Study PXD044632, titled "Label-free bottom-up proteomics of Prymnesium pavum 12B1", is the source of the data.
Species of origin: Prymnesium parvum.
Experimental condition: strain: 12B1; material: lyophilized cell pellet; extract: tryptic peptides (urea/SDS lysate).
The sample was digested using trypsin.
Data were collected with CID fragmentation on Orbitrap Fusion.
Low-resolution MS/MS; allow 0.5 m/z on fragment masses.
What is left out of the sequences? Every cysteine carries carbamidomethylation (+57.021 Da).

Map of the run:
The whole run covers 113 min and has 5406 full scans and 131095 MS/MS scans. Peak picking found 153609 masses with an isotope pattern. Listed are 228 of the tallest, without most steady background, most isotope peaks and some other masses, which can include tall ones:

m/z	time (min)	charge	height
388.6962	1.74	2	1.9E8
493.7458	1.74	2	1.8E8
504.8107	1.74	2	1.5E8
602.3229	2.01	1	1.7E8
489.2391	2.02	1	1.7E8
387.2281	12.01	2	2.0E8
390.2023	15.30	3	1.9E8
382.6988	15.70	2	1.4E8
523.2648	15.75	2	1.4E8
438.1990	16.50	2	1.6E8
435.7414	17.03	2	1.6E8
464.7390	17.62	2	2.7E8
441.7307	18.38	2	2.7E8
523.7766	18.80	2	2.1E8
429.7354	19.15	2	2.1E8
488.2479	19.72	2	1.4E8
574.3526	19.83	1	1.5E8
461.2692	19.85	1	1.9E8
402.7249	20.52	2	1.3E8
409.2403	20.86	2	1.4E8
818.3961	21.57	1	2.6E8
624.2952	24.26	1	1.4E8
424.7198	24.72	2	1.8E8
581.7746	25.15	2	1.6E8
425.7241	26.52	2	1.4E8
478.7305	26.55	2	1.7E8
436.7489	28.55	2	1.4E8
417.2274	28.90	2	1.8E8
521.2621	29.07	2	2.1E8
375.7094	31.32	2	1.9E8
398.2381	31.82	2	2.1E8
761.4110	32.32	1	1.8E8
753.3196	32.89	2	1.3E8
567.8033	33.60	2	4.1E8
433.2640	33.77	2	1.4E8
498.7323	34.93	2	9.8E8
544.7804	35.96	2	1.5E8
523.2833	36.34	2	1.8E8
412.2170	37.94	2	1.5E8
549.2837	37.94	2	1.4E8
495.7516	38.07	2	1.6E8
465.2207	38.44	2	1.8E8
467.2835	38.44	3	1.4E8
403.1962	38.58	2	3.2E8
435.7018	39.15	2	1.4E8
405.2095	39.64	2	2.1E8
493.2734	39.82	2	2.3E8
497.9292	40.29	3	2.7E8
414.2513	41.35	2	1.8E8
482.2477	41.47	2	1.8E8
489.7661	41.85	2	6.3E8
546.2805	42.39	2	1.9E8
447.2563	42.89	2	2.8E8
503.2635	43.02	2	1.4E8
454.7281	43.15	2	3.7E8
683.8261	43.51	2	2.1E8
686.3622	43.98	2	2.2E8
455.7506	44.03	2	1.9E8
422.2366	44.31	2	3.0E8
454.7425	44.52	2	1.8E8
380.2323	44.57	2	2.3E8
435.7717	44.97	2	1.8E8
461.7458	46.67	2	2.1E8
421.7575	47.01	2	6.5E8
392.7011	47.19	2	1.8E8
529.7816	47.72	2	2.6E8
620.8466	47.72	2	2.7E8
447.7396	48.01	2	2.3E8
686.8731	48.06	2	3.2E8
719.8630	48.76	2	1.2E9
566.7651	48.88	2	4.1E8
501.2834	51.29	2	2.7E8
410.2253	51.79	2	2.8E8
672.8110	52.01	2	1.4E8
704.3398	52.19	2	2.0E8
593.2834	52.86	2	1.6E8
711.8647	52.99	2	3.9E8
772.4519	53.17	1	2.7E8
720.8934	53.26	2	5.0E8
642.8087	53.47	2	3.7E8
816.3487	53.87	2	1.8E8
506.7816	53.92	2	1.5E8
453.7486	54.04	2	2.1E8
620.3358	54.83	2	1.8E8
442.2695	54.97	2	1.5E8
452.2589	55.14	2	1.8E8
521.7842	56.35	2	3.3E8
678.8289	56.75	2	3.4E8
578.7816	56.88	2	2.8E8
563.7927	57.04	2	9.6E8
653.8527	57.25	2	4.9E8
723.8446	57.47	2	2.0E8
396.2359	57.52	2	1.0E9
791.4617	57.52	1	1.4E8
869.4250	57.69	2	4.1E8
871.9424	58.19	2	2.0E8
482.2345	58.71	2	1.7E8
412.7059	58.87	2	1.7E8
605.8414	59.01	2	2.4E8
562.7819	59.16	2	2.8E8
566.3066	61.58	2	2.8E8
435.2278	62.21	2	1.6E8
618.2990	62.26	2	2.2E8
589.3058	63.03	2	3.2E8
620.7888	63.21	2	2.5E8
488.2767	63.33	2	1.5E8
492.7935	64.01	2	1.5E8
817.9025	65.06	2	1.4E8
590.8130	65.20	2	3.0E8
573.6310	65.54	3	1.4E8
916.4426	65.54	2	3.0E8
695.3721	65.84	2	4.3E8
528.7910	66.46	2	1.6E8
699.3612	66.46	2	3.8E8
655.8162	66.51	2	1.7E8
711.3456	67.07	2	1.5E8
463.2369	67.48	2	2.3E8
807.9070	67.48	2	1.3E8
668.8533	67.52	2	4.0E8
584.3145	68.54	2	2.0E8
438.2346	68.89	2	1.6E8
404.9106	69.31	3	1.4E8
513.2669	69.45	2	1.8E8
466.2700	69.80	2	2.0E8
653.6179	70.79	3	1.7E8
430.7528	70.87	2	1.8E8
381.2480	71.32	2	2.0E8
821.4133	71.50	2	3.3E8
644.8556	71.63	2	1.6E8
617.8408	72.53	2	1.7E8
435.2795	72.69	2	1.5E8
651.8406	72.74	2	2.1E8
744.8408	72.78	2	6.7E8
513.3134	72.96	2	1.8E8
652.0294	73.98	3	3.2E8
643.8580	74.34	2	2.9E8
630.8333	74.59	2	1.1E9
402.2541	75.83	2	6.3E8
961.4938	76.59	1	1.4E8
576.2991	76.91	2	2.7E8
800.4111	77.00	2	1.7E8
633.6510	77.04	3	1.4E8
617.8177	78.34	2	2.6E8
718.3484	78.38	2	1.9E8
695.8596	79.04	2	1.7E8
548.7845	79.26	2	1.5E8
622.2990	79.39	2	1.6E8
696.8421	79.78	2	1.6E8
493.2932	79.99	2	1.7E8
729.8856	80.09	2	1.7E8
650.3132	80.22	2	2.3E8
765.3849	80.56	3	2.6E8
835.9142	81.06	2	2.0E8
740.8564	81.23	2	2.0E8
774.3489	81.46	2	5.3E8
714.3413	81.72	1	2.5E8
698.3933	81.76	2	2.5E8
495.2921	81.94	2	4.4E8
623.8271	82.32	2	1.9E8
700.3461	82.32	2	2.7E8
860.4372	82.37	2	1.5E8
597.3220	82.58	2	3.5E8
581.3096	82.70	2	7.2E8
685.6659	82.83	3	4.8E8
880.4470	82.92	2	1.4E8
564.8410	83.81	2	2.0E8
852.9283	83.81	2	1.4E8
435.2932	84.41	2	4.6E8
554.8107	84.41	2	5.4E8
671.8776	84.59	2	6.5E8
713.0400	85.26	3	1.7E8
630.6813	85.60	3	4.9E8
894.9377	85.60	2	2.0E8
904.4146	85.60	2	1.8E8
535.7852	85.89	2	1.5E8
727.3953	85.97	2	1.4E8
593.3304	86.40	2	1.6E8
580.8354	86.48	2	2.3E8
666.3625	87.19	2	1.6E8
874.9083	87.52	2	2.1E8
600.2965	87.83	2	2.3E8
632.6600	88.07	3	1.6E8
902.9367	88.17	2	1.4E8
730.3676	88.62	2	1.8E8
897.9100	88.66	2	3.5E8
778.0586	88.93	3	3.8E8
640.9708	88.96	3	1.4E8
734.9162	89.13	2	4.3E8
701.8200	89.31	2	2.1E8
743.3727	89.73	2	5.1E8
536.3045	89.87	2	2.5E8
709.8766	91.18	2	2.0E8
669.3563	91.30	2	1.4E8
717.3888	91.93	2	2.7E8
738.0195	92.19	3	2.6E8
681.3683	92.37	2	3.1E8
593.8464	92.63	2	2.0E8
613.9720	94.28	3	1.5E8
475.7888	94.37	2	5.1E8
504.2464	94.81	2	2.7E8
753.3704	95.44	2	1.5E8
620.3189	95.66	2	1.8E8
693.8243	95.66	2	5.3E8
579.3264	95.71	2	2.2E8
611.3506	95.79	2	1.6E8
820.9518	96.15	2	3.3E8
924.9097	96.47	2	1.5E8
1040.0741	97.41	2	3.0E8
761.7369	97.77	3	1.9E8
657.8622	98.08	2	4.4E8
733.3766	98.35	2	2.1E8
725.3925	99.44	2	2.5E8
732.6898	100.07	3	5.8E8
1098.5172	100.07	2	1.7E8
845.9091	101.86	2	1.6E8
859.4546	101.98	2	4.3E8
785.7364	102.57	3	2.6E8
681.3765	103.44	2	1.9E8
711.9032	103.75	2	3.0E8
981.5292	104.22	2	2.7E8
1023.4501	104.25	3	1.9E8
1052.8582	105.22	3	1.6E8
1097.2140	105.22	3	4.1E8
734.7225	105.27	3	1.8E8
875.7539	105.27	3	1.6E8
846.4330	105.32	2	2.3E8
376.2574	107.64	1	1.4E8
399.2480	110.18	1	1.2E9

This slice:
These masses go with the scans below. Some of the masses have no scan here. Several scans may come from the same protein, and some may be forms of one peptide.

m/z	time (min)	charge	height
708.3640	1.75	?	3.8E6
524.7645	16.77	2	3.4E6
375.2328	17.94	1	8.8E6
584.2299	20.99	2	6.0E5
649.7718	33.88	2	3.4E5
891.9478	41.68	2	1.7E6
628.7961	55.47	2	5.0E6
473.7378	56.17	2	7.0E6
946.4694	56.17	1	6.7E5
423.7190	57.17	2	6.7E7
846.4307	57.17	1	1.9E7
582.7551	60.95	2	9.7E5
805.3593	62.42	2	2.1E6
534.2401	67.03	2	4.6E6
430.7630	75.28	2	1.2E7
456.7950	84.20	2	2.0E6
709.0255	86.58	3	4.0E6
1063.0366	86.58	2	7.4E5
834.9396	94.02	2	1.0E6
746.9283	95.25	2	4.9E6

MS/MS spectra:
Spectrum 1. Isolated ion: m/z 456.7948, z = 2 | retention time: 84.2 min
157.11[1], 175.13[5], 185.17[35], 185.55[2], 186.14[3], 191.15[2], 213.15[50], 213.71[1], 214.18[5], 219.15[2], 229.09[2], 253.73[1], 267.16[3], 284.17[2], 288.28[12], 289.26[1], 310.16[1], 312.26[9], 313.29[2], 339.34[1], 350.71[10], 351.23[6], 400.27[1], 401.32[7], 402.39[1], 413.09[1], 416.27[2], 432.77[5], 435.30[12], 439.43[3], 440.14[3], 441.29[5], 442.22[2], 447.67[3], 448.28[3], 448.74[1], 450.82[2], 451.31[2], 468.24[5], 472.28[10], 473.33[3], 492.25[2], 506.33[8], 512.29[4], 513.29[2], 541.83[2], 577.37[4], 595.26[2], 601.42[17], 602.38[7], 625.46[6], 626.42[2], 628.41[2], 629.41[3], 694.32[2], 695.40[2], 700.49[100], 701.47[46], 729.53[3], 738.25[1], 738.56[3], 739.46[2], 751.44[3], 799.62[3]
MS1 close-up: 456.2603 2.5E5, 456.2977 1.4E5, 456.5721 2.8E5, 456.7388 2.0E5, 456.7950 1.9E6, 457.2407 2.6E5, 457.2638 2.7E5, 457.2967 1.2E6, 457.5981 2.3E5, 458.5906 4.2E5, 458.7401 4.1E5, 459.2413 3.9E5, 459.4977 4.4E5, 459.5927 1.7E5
Fragment ions: 175.13 is y(1) +R, 288.28 is y(2) +L, 401.32 is y(3) +L, 472.28 is y(4) +A, 601.42 is y(5) +E, 700.49 is y(6) +V, 350.71 is y(6)(2+), 799.62 is y(7) +V, 213.15 is b(2) +LV, 312.26 is b(3) +V, 441.29 is b(4) +E, 512.29 is b(5) +A, 625.46 is b(6) +L, 738.56 is b(7) +L, 185.17 is a(2), 284.17 is a(3), 402.39 is y(3) isotope, 473.33 is y(4) isotope, 602.38 is y(5) isotope, 626.42 is b(6) isotope, 701.47 is y(6) isotope
Hits:
- LVVEALLR (99%)
Source protein: NAD(P)-binding domain-containing protein (AB1Y20_013877, A0AB34IE82)

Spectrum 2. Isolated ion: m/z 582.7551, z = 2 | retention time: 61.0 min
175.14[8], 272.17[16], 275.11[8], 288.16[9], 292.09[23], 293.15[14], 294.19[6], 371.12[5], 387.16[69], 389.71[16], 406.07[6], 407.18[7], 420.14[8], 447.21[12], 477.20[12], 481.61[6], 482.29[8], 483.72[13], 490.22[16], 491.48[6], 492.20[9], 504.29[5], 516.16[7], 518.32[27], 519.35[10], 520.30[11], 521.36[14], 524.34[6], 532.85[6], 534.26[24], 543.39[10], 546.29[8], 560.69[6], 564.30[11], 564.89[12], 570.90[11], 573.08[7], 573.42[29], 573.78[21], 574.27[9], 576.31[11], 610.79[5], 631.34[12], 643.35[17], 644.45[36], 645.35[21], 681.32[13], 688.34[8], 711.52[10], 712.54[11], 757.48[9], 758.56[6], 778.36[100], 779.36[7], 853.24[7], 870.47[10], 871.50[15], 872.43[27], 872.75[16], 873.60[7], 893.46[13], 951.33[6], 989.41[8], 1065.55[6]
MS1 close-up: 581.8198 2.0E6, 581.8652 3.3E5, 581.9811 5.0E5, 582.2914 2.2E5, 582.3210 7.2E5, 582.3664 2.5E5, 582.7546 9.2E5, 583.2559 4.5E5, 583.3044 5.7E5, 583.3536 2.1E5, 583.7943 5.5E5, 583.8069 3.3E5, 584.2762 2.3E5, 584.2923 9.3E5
Fragment ions: 175.14 is y(1) +R, 420.14 is y(4) +GGM, 477.20 is y(5) +G, 534.26 is y(6) +G, 681.32 is y(7) +F, 778.36 is y(8) +P, 389.71 is y(8)(2+), 893.46 is y(9) +D, 447.21 is y(9)(2+), 1065.55 is y(11) +GD, 272.17 is b(3) +VGD, 387.16 is b(4) +D, 631.34 is b(6) +PF, 688.34 is b(7) +G, 288.16 is y(2)-H2O, 516.16 is y(6)-H2O, 524.34 is y(11)-H2O(2+), 573.78 is parent-H2O(2+), 779.36 is y(8) isotope
Hits:
- VGDDPFGGGGMR (99%)
Source protein: Uncharacterized protein (AB1Y20_017093, A0AB34ICJ8)

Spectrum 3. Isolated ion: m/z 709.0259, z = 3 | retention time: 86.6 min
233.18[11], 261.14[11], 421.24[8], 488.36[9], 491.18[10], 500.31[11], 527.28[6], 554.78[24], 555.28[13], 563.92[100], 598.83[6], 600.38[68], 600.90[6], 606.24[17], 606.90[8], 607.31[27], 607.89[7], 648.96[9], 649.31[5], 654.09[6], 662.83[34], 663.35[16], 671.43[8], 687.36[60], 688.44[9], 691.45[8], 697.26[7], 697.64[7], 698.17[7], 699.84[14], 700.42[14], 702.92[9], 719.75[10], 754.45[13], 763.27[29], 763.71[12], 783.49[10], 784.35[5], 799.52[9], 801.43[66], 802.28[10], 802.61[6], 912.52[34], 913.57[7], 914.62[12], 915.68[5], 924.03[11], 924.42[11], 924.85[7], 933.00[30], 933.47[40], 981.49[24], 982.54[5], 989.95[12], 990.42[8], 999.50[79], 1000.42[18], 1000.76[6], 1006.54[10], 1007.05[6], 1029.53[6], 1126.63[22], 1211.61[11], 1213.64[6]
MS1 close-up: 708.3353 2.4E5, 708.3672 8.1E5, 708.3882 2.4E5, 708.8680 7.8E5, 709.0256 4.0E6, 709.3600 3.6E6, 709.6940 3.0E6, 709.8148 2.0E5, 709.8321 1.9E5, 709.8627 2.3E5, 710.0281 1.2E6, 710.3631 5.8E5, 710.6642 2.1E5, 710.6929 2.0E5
Fragment ions: 600.38 is y(5), 687.36 is y(6) +S, 801.43 is y(7) +N, 914.62 is y(8) +L, 1029.53 is y(9) +D, 1126.63 is y(10) +P, 563.92 is y(10)(2+), 1213.64 is y(11) +S, 607.31 is y(11)(2+), 933.00 is y(17)(2+), 1006.54 is y(18)(2+) +F, 261.14 is b(2) +IF, 421.24 is b(3) +C, 671.43 is b(5) +IH, 799.52 is b(7) +AG, 912.52 is b(8) +L, 999.50 is b(9) +S, 500.31 is b(9)(2+), 1211.61 is b(11) +PD, 606.24 is b(11)(2+), 662.83 is b(12)(2+) +L, 763.27 is b(14)(2+) +NS, 989.95 is b(18)(2+), 783.49 is y(7)-H2O, 554.78 is y(10)-H2O(2+), 924.03 is y(17)-H2O(2+), 654.09 is b(12)-H2O(2+), 754.45 is b(14)-H2O(2+), 233.18 is a(2), 688.44 is y(6) isotope, 784.35 is y(7)-H2O isotope, 802.28 is y(7) isotope, 913.57 is b(8) isotope, 915.68 is y(8) isotope, 1000.42 is b(9) isotope
Hits:
- IFCIHAGLSPDLNSPDQIK (99%)
Source protein: Serine/threonine-protein phosphatase (AB1Y20_009708, A0AB34K6N6)

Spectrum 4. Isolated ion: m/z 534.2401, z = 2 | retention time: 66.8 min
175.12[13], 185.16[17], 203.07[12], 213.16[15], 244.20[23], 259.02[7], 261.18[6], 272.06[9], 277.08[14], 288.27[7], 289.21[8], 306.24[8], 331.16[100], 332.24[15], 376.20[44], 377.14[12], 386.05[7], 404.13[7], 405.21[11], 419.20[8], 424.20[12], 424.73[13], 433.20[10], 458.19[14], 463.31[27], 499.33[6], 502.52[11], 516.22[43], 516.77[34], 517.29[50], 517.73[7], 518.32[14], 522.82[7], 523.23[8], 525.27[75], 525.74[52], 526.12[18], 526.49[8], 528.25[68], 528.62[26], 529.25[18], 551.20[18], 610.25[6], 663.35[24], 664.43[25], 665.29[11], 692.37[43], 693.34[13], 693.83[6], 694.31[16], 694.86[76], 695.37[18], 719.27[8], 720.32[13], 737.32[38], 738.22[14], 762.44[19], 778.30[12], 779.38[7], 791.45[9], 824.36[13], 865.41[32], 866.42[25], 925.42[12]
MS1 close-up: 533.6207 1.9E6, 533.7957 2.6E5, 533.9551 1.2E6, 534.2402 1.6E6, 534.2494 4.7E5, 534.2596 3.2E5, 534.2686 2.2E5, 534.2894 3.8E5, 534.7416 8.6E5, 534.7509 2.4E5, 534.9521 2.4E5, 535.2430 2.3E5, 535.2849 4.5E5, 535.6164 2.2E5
Fragment ions: 244.20 is y(2) +PK, 331.16 is y(3) +S, 517.29 is y(4) +W, 259.02 is y(4)(2+), 664.43 is y(5) +F, 778.30 is y(6) +N, 865.41 is y(7) +S, 433.20 is y(7)(2+), 203.07 is b(2) +DS, 404.13 is b(4) +SN, 551.20 is b(5) +F, 737.32 is b(6) +W, 824.36 is b(7) +S, 499.33 is y(4)-H2O, 185.16 is b(2)-H2O, 272.06 is b(3)-H2O, 386.05 is b(4)-H2O, 719.27 is b(6)-H2O, 720.32 is b(6)-NH3, 175.12 is a(2), 523.23 is a(5), 525.27 is parent-H2O(2+), 665.29 is y(5) isotope, 738.22 is b(6) isotope, 779.38 is y(6) isotope
Hits:
- DSSNFWSPK (99%)
Source protein: PS II complex 12 kDa extrinsic protein (AB1Y20_000333, A0AB34K923)

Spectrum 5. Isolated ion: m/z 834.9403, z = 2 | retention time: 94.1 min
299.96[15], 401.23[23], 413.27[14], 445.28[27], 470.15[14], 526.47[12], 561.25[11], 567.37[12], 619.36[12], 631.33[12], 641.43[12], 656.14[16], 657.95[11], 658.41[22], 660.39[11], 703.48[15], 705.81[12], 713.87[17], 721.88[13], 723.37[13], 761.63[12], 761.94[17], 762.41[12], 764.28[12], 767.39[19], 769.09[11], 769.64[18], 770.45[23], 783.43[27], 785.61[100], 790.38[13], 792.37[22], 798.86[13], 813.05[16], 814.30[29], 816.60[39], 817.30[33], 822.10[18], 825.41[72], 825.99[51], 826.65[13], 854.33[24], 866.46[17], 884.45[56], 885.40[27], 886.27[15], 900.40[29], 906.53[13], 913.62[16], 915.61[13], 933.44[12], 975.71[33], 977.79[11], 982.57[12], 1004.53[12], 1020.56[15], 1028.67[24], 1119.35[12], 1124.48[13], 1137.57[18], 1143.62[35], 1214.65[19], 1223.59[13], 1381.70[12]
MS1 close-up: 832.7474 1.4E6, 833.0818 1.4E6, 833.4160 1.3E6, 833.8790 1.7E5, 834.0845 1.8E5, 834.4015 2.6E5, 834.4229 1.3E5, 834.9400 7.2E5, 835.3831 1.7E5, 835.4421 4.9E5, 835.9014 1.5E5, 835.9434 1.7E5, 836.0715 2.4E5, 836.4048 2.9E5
Fragment ions: 401.23 is y(3) +LLR, 631.33 is y(5) +TE, 785.61 is y(7) +PG, 900.40 is y(8) +D, 1028.67 is y(9) +Q, 1143.62 is y(10) +D, 1214.65 is y(11) +A, 721.88 is y(13)(2+) +LD, 526.47 is b(5), 641.43 is b(6) +D, 884.45 is b(8) +QD, 1381.70 is b(13), 866.46 is b(8)-H2O, 1020.56 is b(10)-H2O, 769.64 is b(7) or y(14)-H2O(2+), 825.99 is parent-H2O(2+), 885.40 is b(8) isotope
Hits:
- ILLDADQDPGTELLR (99%)
Source protein: Uncharacterized protein (AB1Y20_023535, A0AB34JGN1)

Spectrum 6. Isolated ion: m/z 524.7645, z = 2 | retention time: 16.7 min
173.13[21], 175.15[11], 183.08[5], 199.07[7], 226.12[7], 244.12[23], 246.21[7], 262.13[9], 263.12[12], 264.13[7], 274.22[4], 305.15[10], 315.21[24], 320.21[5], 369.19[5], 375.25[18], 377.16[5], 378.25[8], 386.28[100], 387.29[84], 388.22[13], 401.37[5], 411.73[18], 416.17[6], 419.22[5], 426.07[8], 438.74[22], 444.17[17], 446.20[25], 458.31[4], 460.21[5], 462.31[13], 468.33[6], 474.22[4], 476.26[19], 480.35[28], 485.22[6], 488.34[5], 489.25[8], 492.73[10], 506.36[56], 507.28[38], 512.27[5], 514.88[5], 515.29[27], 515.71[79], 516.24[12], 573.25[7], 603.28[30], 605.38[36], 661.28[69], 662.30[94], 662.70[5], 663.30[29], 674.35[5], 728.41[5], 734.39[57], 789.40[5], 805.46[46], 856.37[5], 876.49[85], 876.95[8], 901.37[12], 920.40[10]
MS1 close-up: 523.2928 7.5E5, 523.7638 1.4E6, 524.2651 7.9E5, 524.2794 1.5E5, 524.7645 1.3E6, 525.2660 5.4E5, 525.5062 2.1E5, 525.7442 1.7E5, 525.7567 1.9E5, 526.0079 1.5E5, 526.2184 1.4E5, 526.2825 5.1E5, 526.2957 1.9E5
Fragment ions: 175.15 is y(1) +R, 274.22 is y(2) +V, 375.25 is y(3) +T, 476.26 is y(4) +T, 605.38 is y(5) +E, 734.39 is y(6) +E, 805.46 is y(7) +A, 876.49 is y(8) +A, 438.74 is y(8)(2+), 173.13 is b(2) +TA, 244.12 is b(3) +A, 315.21 is b(4) +A, 444.17 is b(5) +E, 573.25 is b(6) +E, 674.35 is b(7) +T, 458.31 is y(4)-H2O, 226.12 is b(3)-H2O, 856.37 is b(9)-H2O, 515.71 is parent-H2O(2+)
Hits:
- TAAAEETTVR (99%)
Source protein: NAD(P)-binding domain-containing protein (AB1Y20_013877, A0AB34IE82)

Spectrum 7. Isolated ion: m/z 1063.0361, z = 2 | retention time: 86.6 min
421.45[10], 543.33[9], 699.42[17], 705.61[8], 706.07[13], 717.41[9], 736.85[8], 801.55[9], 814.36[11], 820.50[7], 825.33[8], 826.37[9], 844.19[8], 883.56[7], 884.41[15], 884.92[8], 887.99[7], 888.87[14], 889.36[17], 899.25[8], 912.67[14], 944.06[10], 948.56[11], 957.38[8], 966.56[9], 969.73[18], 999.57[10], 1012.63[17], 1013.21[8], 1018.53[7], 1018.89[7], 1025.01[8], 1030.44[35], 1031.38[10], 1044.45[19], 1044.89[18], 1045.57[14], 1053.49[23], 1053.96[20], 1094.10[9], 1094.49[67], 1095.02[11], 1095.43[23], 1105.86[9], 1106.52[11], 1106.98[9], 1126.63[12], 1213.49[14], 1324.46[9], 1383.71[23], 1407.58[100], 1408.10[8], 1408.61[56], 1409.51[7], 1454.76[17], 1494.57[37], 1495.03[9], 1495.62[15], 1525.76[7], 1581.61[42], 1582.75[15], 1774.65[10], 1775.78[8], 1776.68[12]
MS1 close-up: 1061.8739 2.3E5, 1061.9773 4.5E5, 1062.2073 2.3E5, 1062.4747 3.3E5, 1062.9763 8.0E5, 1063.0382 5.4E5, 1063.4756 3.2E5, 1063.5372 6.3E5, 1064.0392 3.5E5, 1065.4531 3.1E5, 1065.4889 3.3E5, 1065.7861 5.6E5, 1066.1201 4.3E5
Same neutral mass as scan 3, at another charge and at about the same time. The peaks in common include that scan's b(8), b(9), y(7), y(10) and y(11).
Fragment ions: 801.55 is y(7), 1126.63 is y(10) +PDL, 1213.49 is y(11) +S, 1383.71 is y(13) +GL, 1454.76 is y(14) +A, 912.67 is b(8), 999.57 is b(9) +S, 1324.46 is b(12) +PDL, 1525.76 is b(14) +NS, 884.41 is a(8), 1053.96 is parent-H2O(2+)
Hits:
- IFCIHAGLSPDLNSPDQIK (90%)
Source protein: Serine/threonine-protein phosphatase (AB1Y20_009708, A0AB34K6N6)

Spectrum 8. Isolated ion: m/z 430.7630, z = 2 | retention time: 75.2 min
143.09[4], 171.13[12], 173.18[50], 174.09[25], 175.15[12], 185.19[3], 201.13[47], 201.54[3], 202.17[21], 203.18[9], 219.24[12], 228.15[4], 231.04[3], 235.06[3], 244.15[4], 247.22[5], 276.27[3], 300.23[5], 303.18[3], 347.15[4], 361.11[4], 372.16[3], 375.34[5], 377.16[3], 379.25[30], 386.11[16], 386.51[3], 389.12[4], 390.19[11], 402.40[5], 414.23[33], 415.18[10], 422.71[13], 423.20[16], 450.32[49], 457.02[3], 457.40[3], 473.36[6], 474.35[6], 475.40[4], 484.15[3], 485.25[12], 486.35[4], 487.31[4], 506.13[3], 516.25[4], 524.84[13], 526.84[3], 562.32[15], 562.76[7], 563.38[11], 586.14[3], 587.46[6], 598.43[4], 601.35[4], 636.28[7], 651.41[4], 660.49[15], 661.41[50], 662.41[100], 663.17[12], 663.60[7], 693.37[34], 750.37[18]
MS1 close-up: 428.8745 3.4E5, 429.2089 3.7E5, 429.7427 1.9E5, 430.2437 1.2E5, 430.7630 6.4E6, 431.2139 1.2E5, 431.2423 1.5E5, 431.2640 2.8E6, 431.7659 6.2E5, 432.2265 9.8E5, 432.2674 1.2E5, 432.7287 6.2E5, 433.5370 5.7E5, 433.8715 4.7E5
Fragment ions: -
Hits: not identified

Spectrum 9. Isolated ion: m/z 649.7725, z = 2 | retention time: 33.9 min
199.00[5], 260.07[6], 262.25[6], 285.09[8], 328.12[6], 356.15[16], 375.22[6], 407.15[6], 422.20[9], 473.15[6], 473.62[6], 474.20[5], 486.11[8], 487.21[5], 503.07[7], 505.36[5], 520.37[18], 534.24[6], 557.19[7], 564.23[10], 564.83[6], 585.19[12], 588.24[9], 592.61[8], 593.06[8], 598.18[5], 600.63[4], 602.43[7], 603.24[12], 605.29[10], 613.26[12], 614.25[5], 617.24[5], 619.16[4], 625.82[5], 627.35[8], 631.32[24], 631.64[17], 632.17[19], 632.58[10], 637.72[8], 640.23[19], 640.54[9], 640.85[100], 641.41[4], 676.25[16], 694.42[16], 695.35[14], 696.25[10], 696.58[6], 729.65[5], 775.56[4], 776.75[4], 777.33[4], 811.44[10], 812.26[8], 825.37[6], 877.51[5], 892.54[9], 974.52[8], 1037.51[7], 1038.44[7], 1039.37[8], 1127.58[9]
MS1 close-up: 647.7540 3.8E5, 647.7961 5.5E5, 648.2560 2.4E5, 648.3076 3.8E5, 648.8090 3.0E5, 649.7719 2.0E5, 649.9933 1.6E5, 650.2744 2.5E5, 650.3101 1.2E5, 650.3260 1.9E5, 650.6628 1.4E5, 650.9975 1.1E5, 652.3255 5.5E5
Fragment ions: 262.25 is y(2) +SR, 505.36 is y(5) +GGE, 619.16 is y(6) +N, 676.25 is y(7) +G, 892.54 is y(9) +SE, 1039.37 is y(10) +F, 520.37 is y(10)(2+), 260.07 is b(2) +QM, 407.15 is b(3) +F, 1037.51 is b(10), 605.29 is b(5)-H2O, 777.33 is b(7)-NH3, 640.85 is parent-H2O(2+)
Hits:
- QMFSEGNGGESR (98%)
Source protein: Uncharacterized protein (AB1Y20_023535, A0AB34JGN1)

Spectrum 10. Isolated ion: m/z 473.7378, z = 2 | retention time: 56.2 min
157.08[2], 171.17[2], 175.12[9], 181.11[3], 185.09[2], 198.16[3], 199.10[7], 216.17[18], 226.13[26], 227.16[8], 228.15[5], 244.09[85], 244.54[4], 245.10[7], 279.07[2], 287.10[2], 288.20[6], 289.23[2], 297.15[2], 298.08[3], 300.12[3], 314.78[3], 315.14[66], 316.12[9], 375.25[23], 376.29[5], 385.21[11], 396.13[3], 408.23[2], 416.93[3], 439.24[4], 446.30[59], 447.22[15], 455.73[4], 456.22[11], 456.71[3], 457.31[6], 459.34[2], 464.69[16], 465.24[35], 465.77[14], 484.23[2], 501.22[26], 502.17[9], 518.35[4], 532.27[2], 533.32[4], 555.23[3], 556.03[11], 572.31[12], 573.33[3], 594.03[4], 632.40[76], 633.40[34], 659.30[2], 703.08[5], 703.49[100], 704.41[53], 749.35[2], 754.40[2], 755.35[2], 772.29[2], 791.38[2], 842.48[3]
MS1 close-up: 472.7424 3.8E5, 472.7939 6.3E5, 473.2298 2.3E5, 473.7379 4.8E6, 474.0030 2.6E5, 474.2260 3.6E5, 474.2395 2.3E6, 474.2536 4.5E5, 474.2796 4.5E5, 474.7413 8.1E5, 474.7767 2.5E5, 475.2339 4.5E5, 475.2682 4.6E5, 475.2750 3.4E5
Fragment ions: 175.12 is y(1) +R, 288.20 is y(2) +I, 375.25 is y(3) +S, 446.30 is y(4) +A, 632.40 is y(5) +W, 703.49 is y(6) +A, 244.09 is b(2) +NE, 315.14 is b(3) +A, 501.22 is b(4) +W, 572.31 is b(5) +A, 659.30 is b(6) +S, 772.29 is b(7) +I, 157.08 is y(1)-H2O, 226.13 is b(2)-H2O, 297.15 is b(3)-H2O, 298.08 is b(3)-NH3, 484.23 is b(4)-NH3, 555.23 is b(5)-NH3, 754.40 is b(7)-H2O, 216.17 is a(2), 287.10 is a(3), 465.24 is parent-H2O(2+), 376.29 is y(3) isotope, 447.22 is y(4) isotope, 502.17 is b(4) isotope, 573.33 is b(5) isotope, 633.40 is y(5) isotope, 704.41 is y(6) isotope
Hits:
- NEAWASIR (99%)
Source protein: PS II complex 12 kDa extrinsic protein (AB1Y20_000333, A0AB34K923)

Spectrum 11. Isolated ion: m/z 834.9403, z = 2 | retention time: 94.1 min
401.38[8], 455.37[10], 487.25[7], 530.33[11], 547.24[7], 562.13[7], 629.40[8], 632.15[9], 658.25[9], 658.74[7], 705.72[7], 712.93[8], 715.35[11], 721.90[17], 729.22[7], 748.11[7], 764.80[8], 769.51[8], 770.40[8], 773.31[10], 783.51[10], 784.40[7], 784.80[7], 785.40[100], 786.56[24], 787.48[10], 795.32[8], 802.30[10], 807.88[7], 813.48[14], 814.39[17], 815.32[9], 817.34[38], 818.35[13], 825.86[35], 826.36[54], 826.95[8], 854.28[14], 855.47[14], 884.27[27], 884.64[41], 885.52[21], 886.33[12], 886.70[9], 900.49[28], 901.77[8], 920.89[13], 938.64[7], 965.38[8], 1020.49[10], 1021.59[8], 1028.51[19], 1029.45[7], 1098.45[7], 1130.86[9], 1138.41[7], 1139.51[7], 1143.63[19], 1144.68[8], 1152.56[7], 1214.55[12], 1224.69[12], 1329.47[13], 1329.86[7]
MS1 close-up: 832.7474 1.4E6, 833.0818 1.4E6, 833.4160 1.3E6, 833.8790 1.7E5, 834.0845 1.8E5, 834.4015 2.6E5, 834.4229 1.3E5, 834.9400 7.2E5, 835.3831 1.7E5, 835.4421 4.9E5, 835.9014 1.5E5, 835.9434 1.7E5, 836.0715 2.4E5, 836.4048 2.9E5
Same precursor as scan 5 and at about the same time. Shared peaks include scan 5's b(8), y(3), y(7), y(8), y(9), y(10), y(11) and y(13)(2+).
Fragment ions: 401.38 is y(3) +LLR, 530.33 is y(4) +E, 785.40 is y(7) +PGT, 900.49 is y(8) +D, 1028.51 is y(9) +Q, 1143.63 is y(10) +D, 1214.55 is y(11) +A, 1329.47 is y(12) +D, 721.90 is y(13)(2+) +L, 455.37 is b(4), 884.27 is b(8), 1139.51 is b(11) +PGT, 712.93 is y(13)-H2O(2+), 1020.49 is b(10)-H2O, 769.51 is b(7) or y(14)-H2O(2+), 826.36 is parent-H2O(2+), 786.56 is y(7) isotope, 1029.45 is y(9) isotope, 1144.68 is y(10) isotope
Hits:
- ILLDADQDPGTELLR (99%)
Source protein: Uncharacterized protein (AB1Y20_023535, A0AB34JGN1)

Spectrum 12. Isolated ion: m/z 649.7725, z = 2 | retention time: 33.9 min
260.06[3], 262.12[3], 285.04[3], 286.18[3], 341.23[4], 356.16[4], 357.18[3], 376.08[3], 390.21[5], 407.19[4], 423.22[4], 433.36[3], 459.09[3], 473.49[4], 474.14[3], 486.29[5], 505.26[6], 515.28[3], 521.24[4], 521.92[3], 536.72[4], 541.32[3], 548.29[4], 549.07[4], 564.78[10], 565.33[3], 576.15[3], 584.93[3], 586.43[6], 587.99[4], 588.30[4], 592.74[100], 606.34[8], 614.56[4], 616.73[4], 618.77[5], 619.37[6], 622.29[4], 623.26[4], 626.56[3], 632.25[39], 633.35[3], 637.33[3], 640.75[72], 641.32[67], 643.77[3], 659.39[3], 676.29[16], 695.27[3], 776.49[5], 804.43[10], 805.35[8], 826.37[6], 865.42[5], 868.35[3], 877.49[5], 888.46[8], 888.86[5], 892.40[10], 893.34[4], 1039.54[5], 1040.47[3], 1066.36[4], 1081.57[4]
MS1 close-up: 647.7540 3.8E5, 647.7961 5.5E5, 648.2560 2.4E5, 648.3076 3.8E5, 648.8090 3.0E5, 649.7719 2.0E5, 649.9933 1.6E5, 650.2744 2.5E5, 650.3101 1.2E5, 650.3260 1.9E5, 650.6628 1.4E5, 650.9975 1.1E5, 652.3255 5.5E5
Same precursor as scan 9 and at about the same time. Shared peaks include scan 9's b(2), b(3), y(2), y(5), y(6), y(7), y(9) and y(10).
Fragment ions: 262.12 is y(2) +SR, 505.26 is y(5) +GGE, 619.37 is y(6) +N, 676.29 is y(7) +G, 805.35 is y(8) +E, 892.40 is y(9) +S, 1039.54 is y(10) +F, 260.06 is b(2) +QM, 407.19 is b(3) +F, 659.39 is y(7)-NH3, 390.21 is b(3)-NH3, 606.34 is b(5)-NH3, 640.75 is parent-H2O(2+), 893.34 is y(9) isotope, 1040.47 is y(10) isotope
Hits:
- QMFSEGNGGESR (99%)
Source protein: Uncharacterized protein (AB1Y20_023535, A0AB34JGN1)

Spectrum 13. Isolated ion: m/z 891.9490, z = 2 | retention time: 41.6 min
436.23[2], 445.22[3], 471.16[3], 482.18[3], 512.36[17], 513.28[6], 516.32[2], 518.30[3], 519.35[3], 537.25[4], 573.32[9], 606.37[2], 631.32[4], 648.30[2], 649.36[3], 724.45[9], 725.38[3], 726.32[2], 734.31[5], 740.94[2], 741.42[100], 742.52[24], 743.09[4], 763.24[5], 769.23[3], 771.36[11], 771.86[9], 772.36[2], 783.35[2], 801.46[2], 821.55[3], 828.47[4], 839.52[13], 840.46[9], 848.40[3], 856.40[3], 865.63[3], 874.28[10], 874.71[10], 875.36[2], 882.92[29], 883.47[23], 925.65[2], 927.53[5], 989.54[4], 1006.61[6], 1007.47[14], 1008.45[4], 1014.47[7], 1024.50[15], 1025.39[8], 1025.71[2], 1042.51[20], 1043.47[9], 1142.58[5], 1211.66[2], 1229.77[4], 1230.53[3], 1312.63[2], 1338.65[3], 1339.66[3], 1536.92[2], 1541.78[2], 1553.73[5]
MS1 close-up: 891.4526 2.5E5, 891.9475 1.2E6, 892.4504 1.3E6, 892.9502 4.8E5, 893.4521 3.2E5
Fragment ions: 445.22 is y(4), 516.32 is y(5) +A, 573.32 is y(6) +G, 741.42 is y(8) +PA, 840.46 is y(9) +V, 927.53 is y(10) +S, 1142.58 is y(12) +QS, 1541.78 is y(17), 771.36 is y(17)(2+), 856.40 is b(9), 1042.51 is b(11) +SV, 1338.65 is b(15), 1553.73 is b(17) +SK, 724.45 is y(8)-NH3, 1211.66 is y(13)-H2O, 1312.63 is y(14)-H2O, 436.23 is b(5)-NH3, 537.25 is b(6)-NH3, 839.52 is b(9)-NH3, 1024.50 is b(11)-H2O, 882.92 is parent-H2O(2+), 725.38 is y(8)-NH3 isotope, 742.52 is y(8) isotope, 1025.39 is b(11)-H2O isotope, 1043.47 is b(11) isotope, 1339.66 is b(15) isotope
Hits:
- QLGPGTSQSSVPAGASKPN (99%)
Source protein: NAD(P)-binding domain-containing protein (AB1Y20_013877, A0AB34IE82)

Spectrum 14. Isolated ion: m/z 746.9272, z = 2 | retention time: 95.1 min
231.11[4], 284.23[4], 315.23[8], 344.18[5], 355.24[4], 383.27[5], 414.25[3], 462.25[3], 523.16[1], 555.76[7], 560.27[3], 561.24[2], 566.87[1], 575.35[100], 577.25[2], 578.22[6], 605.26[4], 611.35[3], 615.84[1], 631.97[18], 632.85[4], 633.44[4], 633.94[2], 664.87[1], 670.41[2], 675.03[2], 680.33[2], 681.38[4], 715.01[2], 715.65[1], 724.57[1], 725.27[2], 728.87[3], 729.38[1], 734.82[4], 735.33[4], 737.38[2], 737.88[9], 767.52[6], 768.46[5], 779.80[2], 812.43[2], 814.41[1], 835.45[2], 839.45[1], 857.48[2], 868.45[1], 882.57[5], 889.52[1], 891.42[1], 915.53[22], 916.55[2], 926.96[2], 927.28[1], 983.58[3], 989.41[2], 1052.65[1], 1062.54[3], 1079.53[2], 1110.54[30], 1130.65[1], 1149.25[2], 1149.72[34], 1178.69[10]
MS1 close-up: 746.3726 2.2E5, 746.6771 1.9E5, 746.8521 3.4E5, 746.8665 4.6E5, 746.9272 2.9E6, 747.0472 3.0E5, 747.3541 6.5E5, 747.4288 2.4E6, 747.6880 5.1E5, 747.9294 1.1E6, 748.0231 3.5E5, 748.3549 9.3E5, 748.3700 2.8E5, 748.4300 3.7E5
Fragment ions: 315.23 is y(3) +PAK, 414.25 is y(4) +V, 882.57 is y(9), 1149.72 is y(12) +PGL, 575.35 is y(12)(2+), 631.97 is y(13)(2+) +I, 231.11 is b(2) +MV, 344.18 is b(3) +I, 611.35 is b(6) +PGL, 725.27 is b(7) +N, 812.43 is b(8) +S, 1178.69 is b(12), 1062.54 is b(11)-NH3, 737.88 is parent-H2O(2+)
Hits:
- MVIPGLNSPGLVPAK (99%)
Source protein: PS II complex 12 kDa extrinsic protein (AB1Y20_000333, A0AB34K923)

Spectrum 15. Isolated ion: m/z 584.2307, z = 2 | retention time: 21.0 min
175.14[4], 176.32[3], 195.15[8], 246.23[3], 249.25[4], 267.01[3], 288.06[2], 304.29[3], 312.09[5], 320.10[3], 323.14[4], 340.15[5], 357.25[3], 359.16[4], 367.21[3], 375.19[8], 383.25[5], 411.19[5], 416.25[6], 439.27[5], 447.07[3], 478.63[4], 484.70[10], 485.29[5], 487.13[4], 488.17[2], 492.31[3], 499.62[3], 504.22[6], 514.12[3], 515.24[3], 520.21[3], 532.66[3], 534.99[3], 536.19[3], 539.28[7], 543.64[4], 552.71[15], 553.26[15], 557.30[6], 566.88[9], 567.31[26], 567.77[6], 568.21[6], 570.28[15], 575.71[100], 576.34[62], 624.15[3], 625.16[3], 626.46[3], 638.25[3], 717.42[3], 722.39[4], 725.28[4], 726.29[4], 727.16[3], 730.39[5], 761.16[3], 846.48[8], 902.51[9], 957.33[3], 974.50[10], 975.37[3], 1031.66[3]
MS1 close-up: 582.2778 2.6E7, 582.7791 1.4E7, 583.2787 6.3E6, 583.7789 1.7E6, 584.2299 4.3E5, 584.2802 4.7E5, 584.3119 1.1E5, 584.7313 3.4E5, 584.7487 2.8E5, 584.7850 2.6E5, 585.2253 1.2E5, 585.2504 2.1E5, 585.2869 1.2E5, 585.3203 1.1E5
Fragment ions: -
Hits: unidentified

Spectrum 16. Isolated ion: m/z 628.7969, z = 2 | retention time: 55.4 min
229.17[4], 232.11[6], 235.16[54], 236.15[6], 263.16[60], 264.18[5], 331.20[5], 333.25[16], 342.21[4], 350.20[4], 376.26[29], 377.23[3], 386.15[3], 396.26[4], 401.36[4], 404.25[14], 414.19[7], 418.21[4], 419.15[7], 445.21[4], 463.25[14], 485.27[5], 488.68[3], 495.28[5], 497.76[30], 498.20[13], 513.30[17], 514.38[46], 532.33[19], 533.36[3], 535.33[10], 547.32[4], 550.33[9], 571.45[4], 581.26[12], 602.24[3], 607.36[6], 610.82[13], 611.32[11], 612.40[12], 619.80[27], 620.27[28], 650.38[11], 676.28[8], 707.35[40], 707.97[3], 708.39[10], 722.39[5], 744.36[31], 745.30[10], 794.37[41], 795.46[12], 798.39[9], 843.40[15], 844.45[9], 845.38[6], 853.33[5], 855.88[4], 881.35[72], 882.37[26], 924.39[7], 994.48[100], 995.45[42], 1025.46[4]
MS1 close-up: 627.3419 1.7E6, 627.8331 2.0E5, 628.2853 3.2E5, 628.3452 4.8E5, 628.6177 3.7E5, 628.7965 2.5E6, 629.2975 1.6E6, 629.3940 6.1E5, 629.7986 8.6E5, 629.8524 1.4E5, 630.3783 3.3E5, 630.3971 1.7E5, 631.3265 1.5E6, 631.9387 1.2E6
Fragment ions: 232.11 is y(2) +GR, 333.25 is y(3) +T, 404.25 is y(4) +A, 535.33 is y(5) +M, 650.38 is y(6) +D, 707.35 is y(7) +G, 794.37 is y(8) +S, 881.35 is y(9) +S, 994.48 is y(10) +L, 497.76 is y(10)(2+), 547.32 is y(11)(2+) +V, 263.16 is b(2) +YV, 376.26 is b(3) +L, 463.25 is b(4) +S, 550.33 is b(5) +S, 607.36 is b(6) +G, 722.39 is b(7) +D, 853.33 is b(8) +M, 924.39 is b(9) +A, 1025.46 is b(10) +T, 386.15 is y(4)-H2O, 445.21 is b(4)-H2O, 532.33 is b(5)-H2O, 235.16 is a(2), 619.80 is parent-H2O(2+), 377.23 is b(3) isotope, 533.36 is b(5)-H2O isotope, 795.46 is y(8) isotope, 882.37 is y(9) isotope, 995.45 is y(10) isotope
Hits:
- YVLSSGDMATGR (99%)
Source protein: NAD(P)-binding domain-containing protein (AB1Y20_013877, A0AB34IE82)

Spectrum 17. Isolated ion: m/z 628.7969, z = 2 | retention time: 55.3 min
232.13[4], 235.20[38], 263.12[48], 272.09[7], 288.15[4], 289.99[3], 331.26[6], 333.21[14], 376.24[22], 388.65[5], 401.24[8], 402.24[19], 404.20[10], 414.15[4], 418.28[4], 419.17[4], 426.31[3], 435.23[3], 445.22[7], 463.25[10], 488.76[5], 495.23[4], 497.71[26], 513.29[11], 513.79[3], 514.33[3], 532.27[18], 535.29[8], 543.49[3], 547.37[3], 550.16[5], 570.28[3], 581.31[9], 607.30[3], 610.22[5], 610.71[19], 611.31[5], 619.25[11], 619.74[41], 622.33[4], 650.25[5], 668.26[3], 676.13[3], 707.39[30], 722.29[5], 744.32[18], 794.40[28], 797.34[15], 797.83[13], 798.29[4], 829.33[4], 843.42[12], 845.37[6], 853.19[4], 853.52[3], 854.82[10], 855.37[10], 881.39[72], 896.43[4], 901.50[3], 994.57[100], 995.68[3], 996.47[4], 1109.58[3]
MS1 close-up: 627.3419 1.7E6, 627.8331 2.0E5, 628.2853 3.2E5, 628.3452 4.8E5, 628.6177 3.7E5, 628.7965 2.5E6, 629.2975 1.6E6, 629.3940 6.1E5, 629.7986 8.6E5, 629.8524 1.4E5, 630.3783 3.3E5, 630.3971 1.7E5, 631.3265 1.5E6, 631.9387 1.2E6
The same precursor as scan 16 and at about the same time. Recurring here: that scan's y(5), y(6), y(7), y(8), y(9), y(10), y(10)(2+) and y(11)(2+).
Fragment ions: 232.13 is y(2) +GR, 333.21 is y(3) +T, 404.20 is y(4) +A, 535.29 is y(5) +M, 650.25 is y(6) +D, 707.39 is y(7) +G, 794.40 is y(8) +S, 881.39 is y(9) +S, 994.57 is y(10) +L, 497.71 is y(10)(2+), 547.37 is y(11)(2+) +V, 263.12 is b(2) +YV, 376.24 is b(3) +L, 463.25 is b(4) +S, 550.16 is b(5) +S, 607.30 is b(6) +G, 722.29 is b(7) +D, 853.52 is b(8) +M, 445.22 is b(4)-H2O, 532.27 is b(5)-H2O, 235.20 is a(2), 435.23 is a(4), 896.43 is a(9), 619.74 is parent-H2O(2+), 995.68 is y(10) isotope
Hits:
- YVLSSGDMATGR (99%)
Source protein: NAD(P)-binding domain-containing protein (AB1Y20_013877, A0AB34IE82)

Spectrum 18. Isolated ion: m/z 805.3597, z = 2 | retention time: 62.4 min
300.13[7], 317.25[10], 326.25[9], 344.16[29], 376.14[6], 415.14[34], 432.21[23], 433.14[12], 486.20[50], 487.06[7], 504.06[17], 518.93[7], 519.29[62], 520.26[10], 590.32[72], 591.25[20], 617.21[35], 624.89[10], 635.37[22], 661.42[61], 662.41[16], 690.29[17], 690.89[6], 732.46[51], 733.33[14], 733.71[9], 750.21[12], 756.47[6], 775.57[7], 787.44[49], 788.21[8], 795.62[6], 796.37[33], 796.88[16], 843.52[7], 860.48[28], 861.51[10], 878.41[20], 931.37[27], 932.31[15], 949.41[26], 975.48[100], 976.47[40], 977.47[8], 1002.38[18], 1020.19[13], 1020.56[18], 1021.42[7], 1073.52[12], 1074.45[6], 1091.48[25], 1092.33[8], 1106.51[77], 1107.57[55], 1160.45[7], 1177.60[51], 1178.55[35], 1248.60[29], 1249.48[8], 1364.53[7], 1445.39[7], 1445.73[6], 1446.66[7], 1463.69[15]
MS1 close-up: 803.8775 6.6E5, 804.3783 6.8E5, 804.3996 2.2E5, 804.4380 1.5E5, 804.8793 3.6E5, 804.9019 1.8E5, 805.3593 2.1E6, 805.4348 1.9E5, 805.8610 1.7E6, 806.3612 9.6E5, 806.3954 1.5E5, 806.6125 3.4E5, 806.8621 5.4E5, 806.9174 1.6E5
Fragment ions: 317.25 is y(3) +AVK, 432.21 is y(4) +D, 519.29 is y(5) +S, 590.32 is y(6) +A, 661.42 is y(7) +A, 732.46 is y(8) +A, 860.48 is y(9) +Q, 975.48 is y(10) +D, 1106.51 is y(11) +M, 1177.60 is y(12) +A, 1248.60 is y(13) +A, 624.89 is y(13)(2+), 690.29 is y(14)(2+) +M, 635.37 is b(6), 750.21 is b(7) +D, 878.41 is b(8) +Q, 949.41 is b(9) +A, 1020.56 is b(10) +A, 1091.48 is b(11) +A, 1364.53 is b(14) +SDA, 1463.69 is b(15) +V, 300.13 is y(3)-NH3, 843.52 is y(9)-NH3, 344.16 is b(3)-H2O, 415.14 is b(4)-H2O, 486.20 is b(5)-H2O, 617.21 is b(6)-H2O, 931.37 is b(9)-H2O, 1002.38 is b(10)-H2O, 1073.52 is b(11)-H2O, 1160.45 is b(12)-H2O, 1445.73 is b(15)-H2O, 1446.66 is b(15)-NH3, 796.37 is parent-H2O(2+), 487.06 is b(5)-H2O isotope, 520.26 is y(5) isotope, 591.25 is y(6) isotope, 662.41 is y(7) isotope, 733.33 is y(8) isotope, 861.51 is y(9) isotope, 932.31 is b(9)-H2O isotope, 976.47 is y(10) isotope, 1021.42 is b(10) isotope, 1092.33 is b(11) isotope, 1107.57 is y(11) isotope, 1249.48 is y(13) isotope
Hits:
- ETMAAMDQAAASDAVK (99%)
Source protein: 3-hydroxyisobutyryl-CoA hydrolase (AB1Y20_010659, A0AB34ITF9)

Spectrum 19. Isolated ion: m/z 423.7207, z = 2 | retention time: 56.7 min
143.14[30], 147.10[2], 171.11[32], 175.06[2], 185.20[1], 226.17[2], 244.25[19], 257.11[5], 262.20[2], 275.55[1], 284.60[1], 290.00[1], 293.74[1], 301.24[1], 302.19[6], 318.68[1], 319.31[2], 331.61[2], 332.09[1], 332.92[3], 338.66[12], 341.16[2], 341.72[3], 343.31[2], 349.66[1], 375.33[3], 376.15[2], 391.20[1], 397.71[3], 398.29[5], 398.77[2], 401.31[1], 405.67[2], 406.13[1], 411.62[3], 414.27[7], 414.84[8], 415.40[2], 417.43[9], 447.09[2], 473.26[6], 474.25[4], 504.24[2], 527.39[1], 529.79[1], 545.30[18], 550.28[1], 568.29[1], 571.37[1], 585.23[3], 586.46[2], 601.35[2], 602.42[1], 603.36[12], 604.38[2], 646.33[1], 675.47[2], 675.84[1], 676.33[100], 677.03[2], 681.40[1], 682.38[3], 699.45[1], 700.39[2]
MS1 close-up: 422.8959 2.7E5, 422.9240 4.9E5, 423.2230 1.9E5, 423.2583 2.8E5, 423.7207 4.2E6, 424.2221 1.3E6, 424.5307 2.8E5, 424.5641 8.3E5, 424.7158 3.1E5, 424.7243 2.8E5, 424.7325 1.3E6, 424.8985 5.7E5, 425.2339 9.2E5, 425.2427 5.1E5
Fragment ions: 147.10 is y(1) +K, 244.25 is y(2) +P, 545.30 is y(5) +DSV, 676.33 is y(6) +M, 338.66 is y(6)(2+), 171.11 is b(2) +GI, 302.19 is b(3) +M, 603.36 is b(6) +DSV, 700.39 is b(7) +P, 585.23 is b(6)-H2O, 682.38 is b(7)-H2O, 143.14 is a(2), 414.84 is parent-H2O(2+), 604.38 is b(6) isotope
Hits:
- GIMDSVPK (99%)
Source protein: PS II complex 12 kDa extrinsic protein (AB1Y20_000333, A0AB34K923)

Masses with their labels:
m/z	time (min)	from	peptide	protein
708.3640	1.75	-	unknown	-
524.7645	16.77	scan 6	TAAAEETTVR	NAD(P)-binding domain-containing protein (A0AB34IE82)
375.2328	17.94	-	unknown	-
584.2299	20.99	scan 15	unknown	-
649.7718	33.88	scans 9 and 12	QMFSEGNGGESR	Uncharacterized protein (A0AB34JGN1)
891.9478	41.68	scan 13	QLGPGTSQSSVPAGASKPN	NAD(P)-binding domain-containing protein (A0AB34IE82)
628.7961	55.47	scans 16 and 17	YVLSSGDMATGR	NAD(P)-binding domain-containing protein (A0AB34IE82)
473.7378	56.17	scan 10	NEAWASIR	PS II complex 12 kDa extrinsic protein (A0AB34K923)
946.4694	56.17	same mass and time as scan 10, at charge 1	NEAWASIR	PS II complex 12 kDa extrinsic protein (A0AB34K923)
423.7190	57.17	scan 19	GIMDSVPK	PS II complex 12 kDa extrinsic protein (A0AB34K923)
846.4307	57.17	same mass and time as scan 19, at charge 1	GIMDSVPK	PS II complex 12 kDa extrinsic protein (A0AB34K923)
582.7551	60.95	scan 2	VGDDPFGGGGMR	Uncharacterized protein (A0AB34ICJ8)
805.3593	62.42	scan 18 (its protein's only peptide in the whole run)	ETMAAMDQAAASDAVK	3-hydroxyisobutyryl-CoA hydrolase (A0AB34ITF9) (rests on one peptide)
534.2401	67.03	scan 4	DSSNFWSPK	PS II complex 12 kDa extrinsic protein (A0AB34K923)
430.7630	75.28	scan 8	unknown	-
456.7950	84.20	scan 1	LVVEALLR	NAD(P)-binding domain-containing protein (A0AB34IE82)
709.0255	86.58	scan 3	IFCIHAGLSPDLNSPDQIK	Serine/threonine-protein phosphatase (A0AB34K6N6)
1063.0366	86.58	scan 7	IFCIHAGLSPDLNSPDQIK	Serine/threonine-protein phosphatase (A0AB34K6N6)
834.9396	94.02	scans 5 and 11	ILLDADQDPGTELLR	Uncharacterized protein (A0AB34JGN1)
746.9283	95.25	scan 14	MVIPGLNSPGLVPAK	PS II complex 12 kDa extrinsic protein (A0AB34K923)

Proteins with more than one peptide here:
- Scans 1, 6, 13, 16 and 17: 4 peptides of NAD(P)-binding domain-containing protein (AB1Y20_013877, A0AB34IE82). These scans cover residues 137-146, 318-325, 515-526 and 591-609 of its 609 residues.
- Scans 4, 10, 14 and 19: 4 peptides of PS II complex 12 kDa extrinsic protein (AB1Y20_000333, A0AB34K923). These scans cover residues 61-75 and 87-111 of its 127 residues.
- Scans 5, 9, 11 and 12: 2 peptides of Uncharacterized protein (AB1Y20_023535, A0AB34JGN1). These scans cover residues 181-192 and 587-601 of its 817 residues.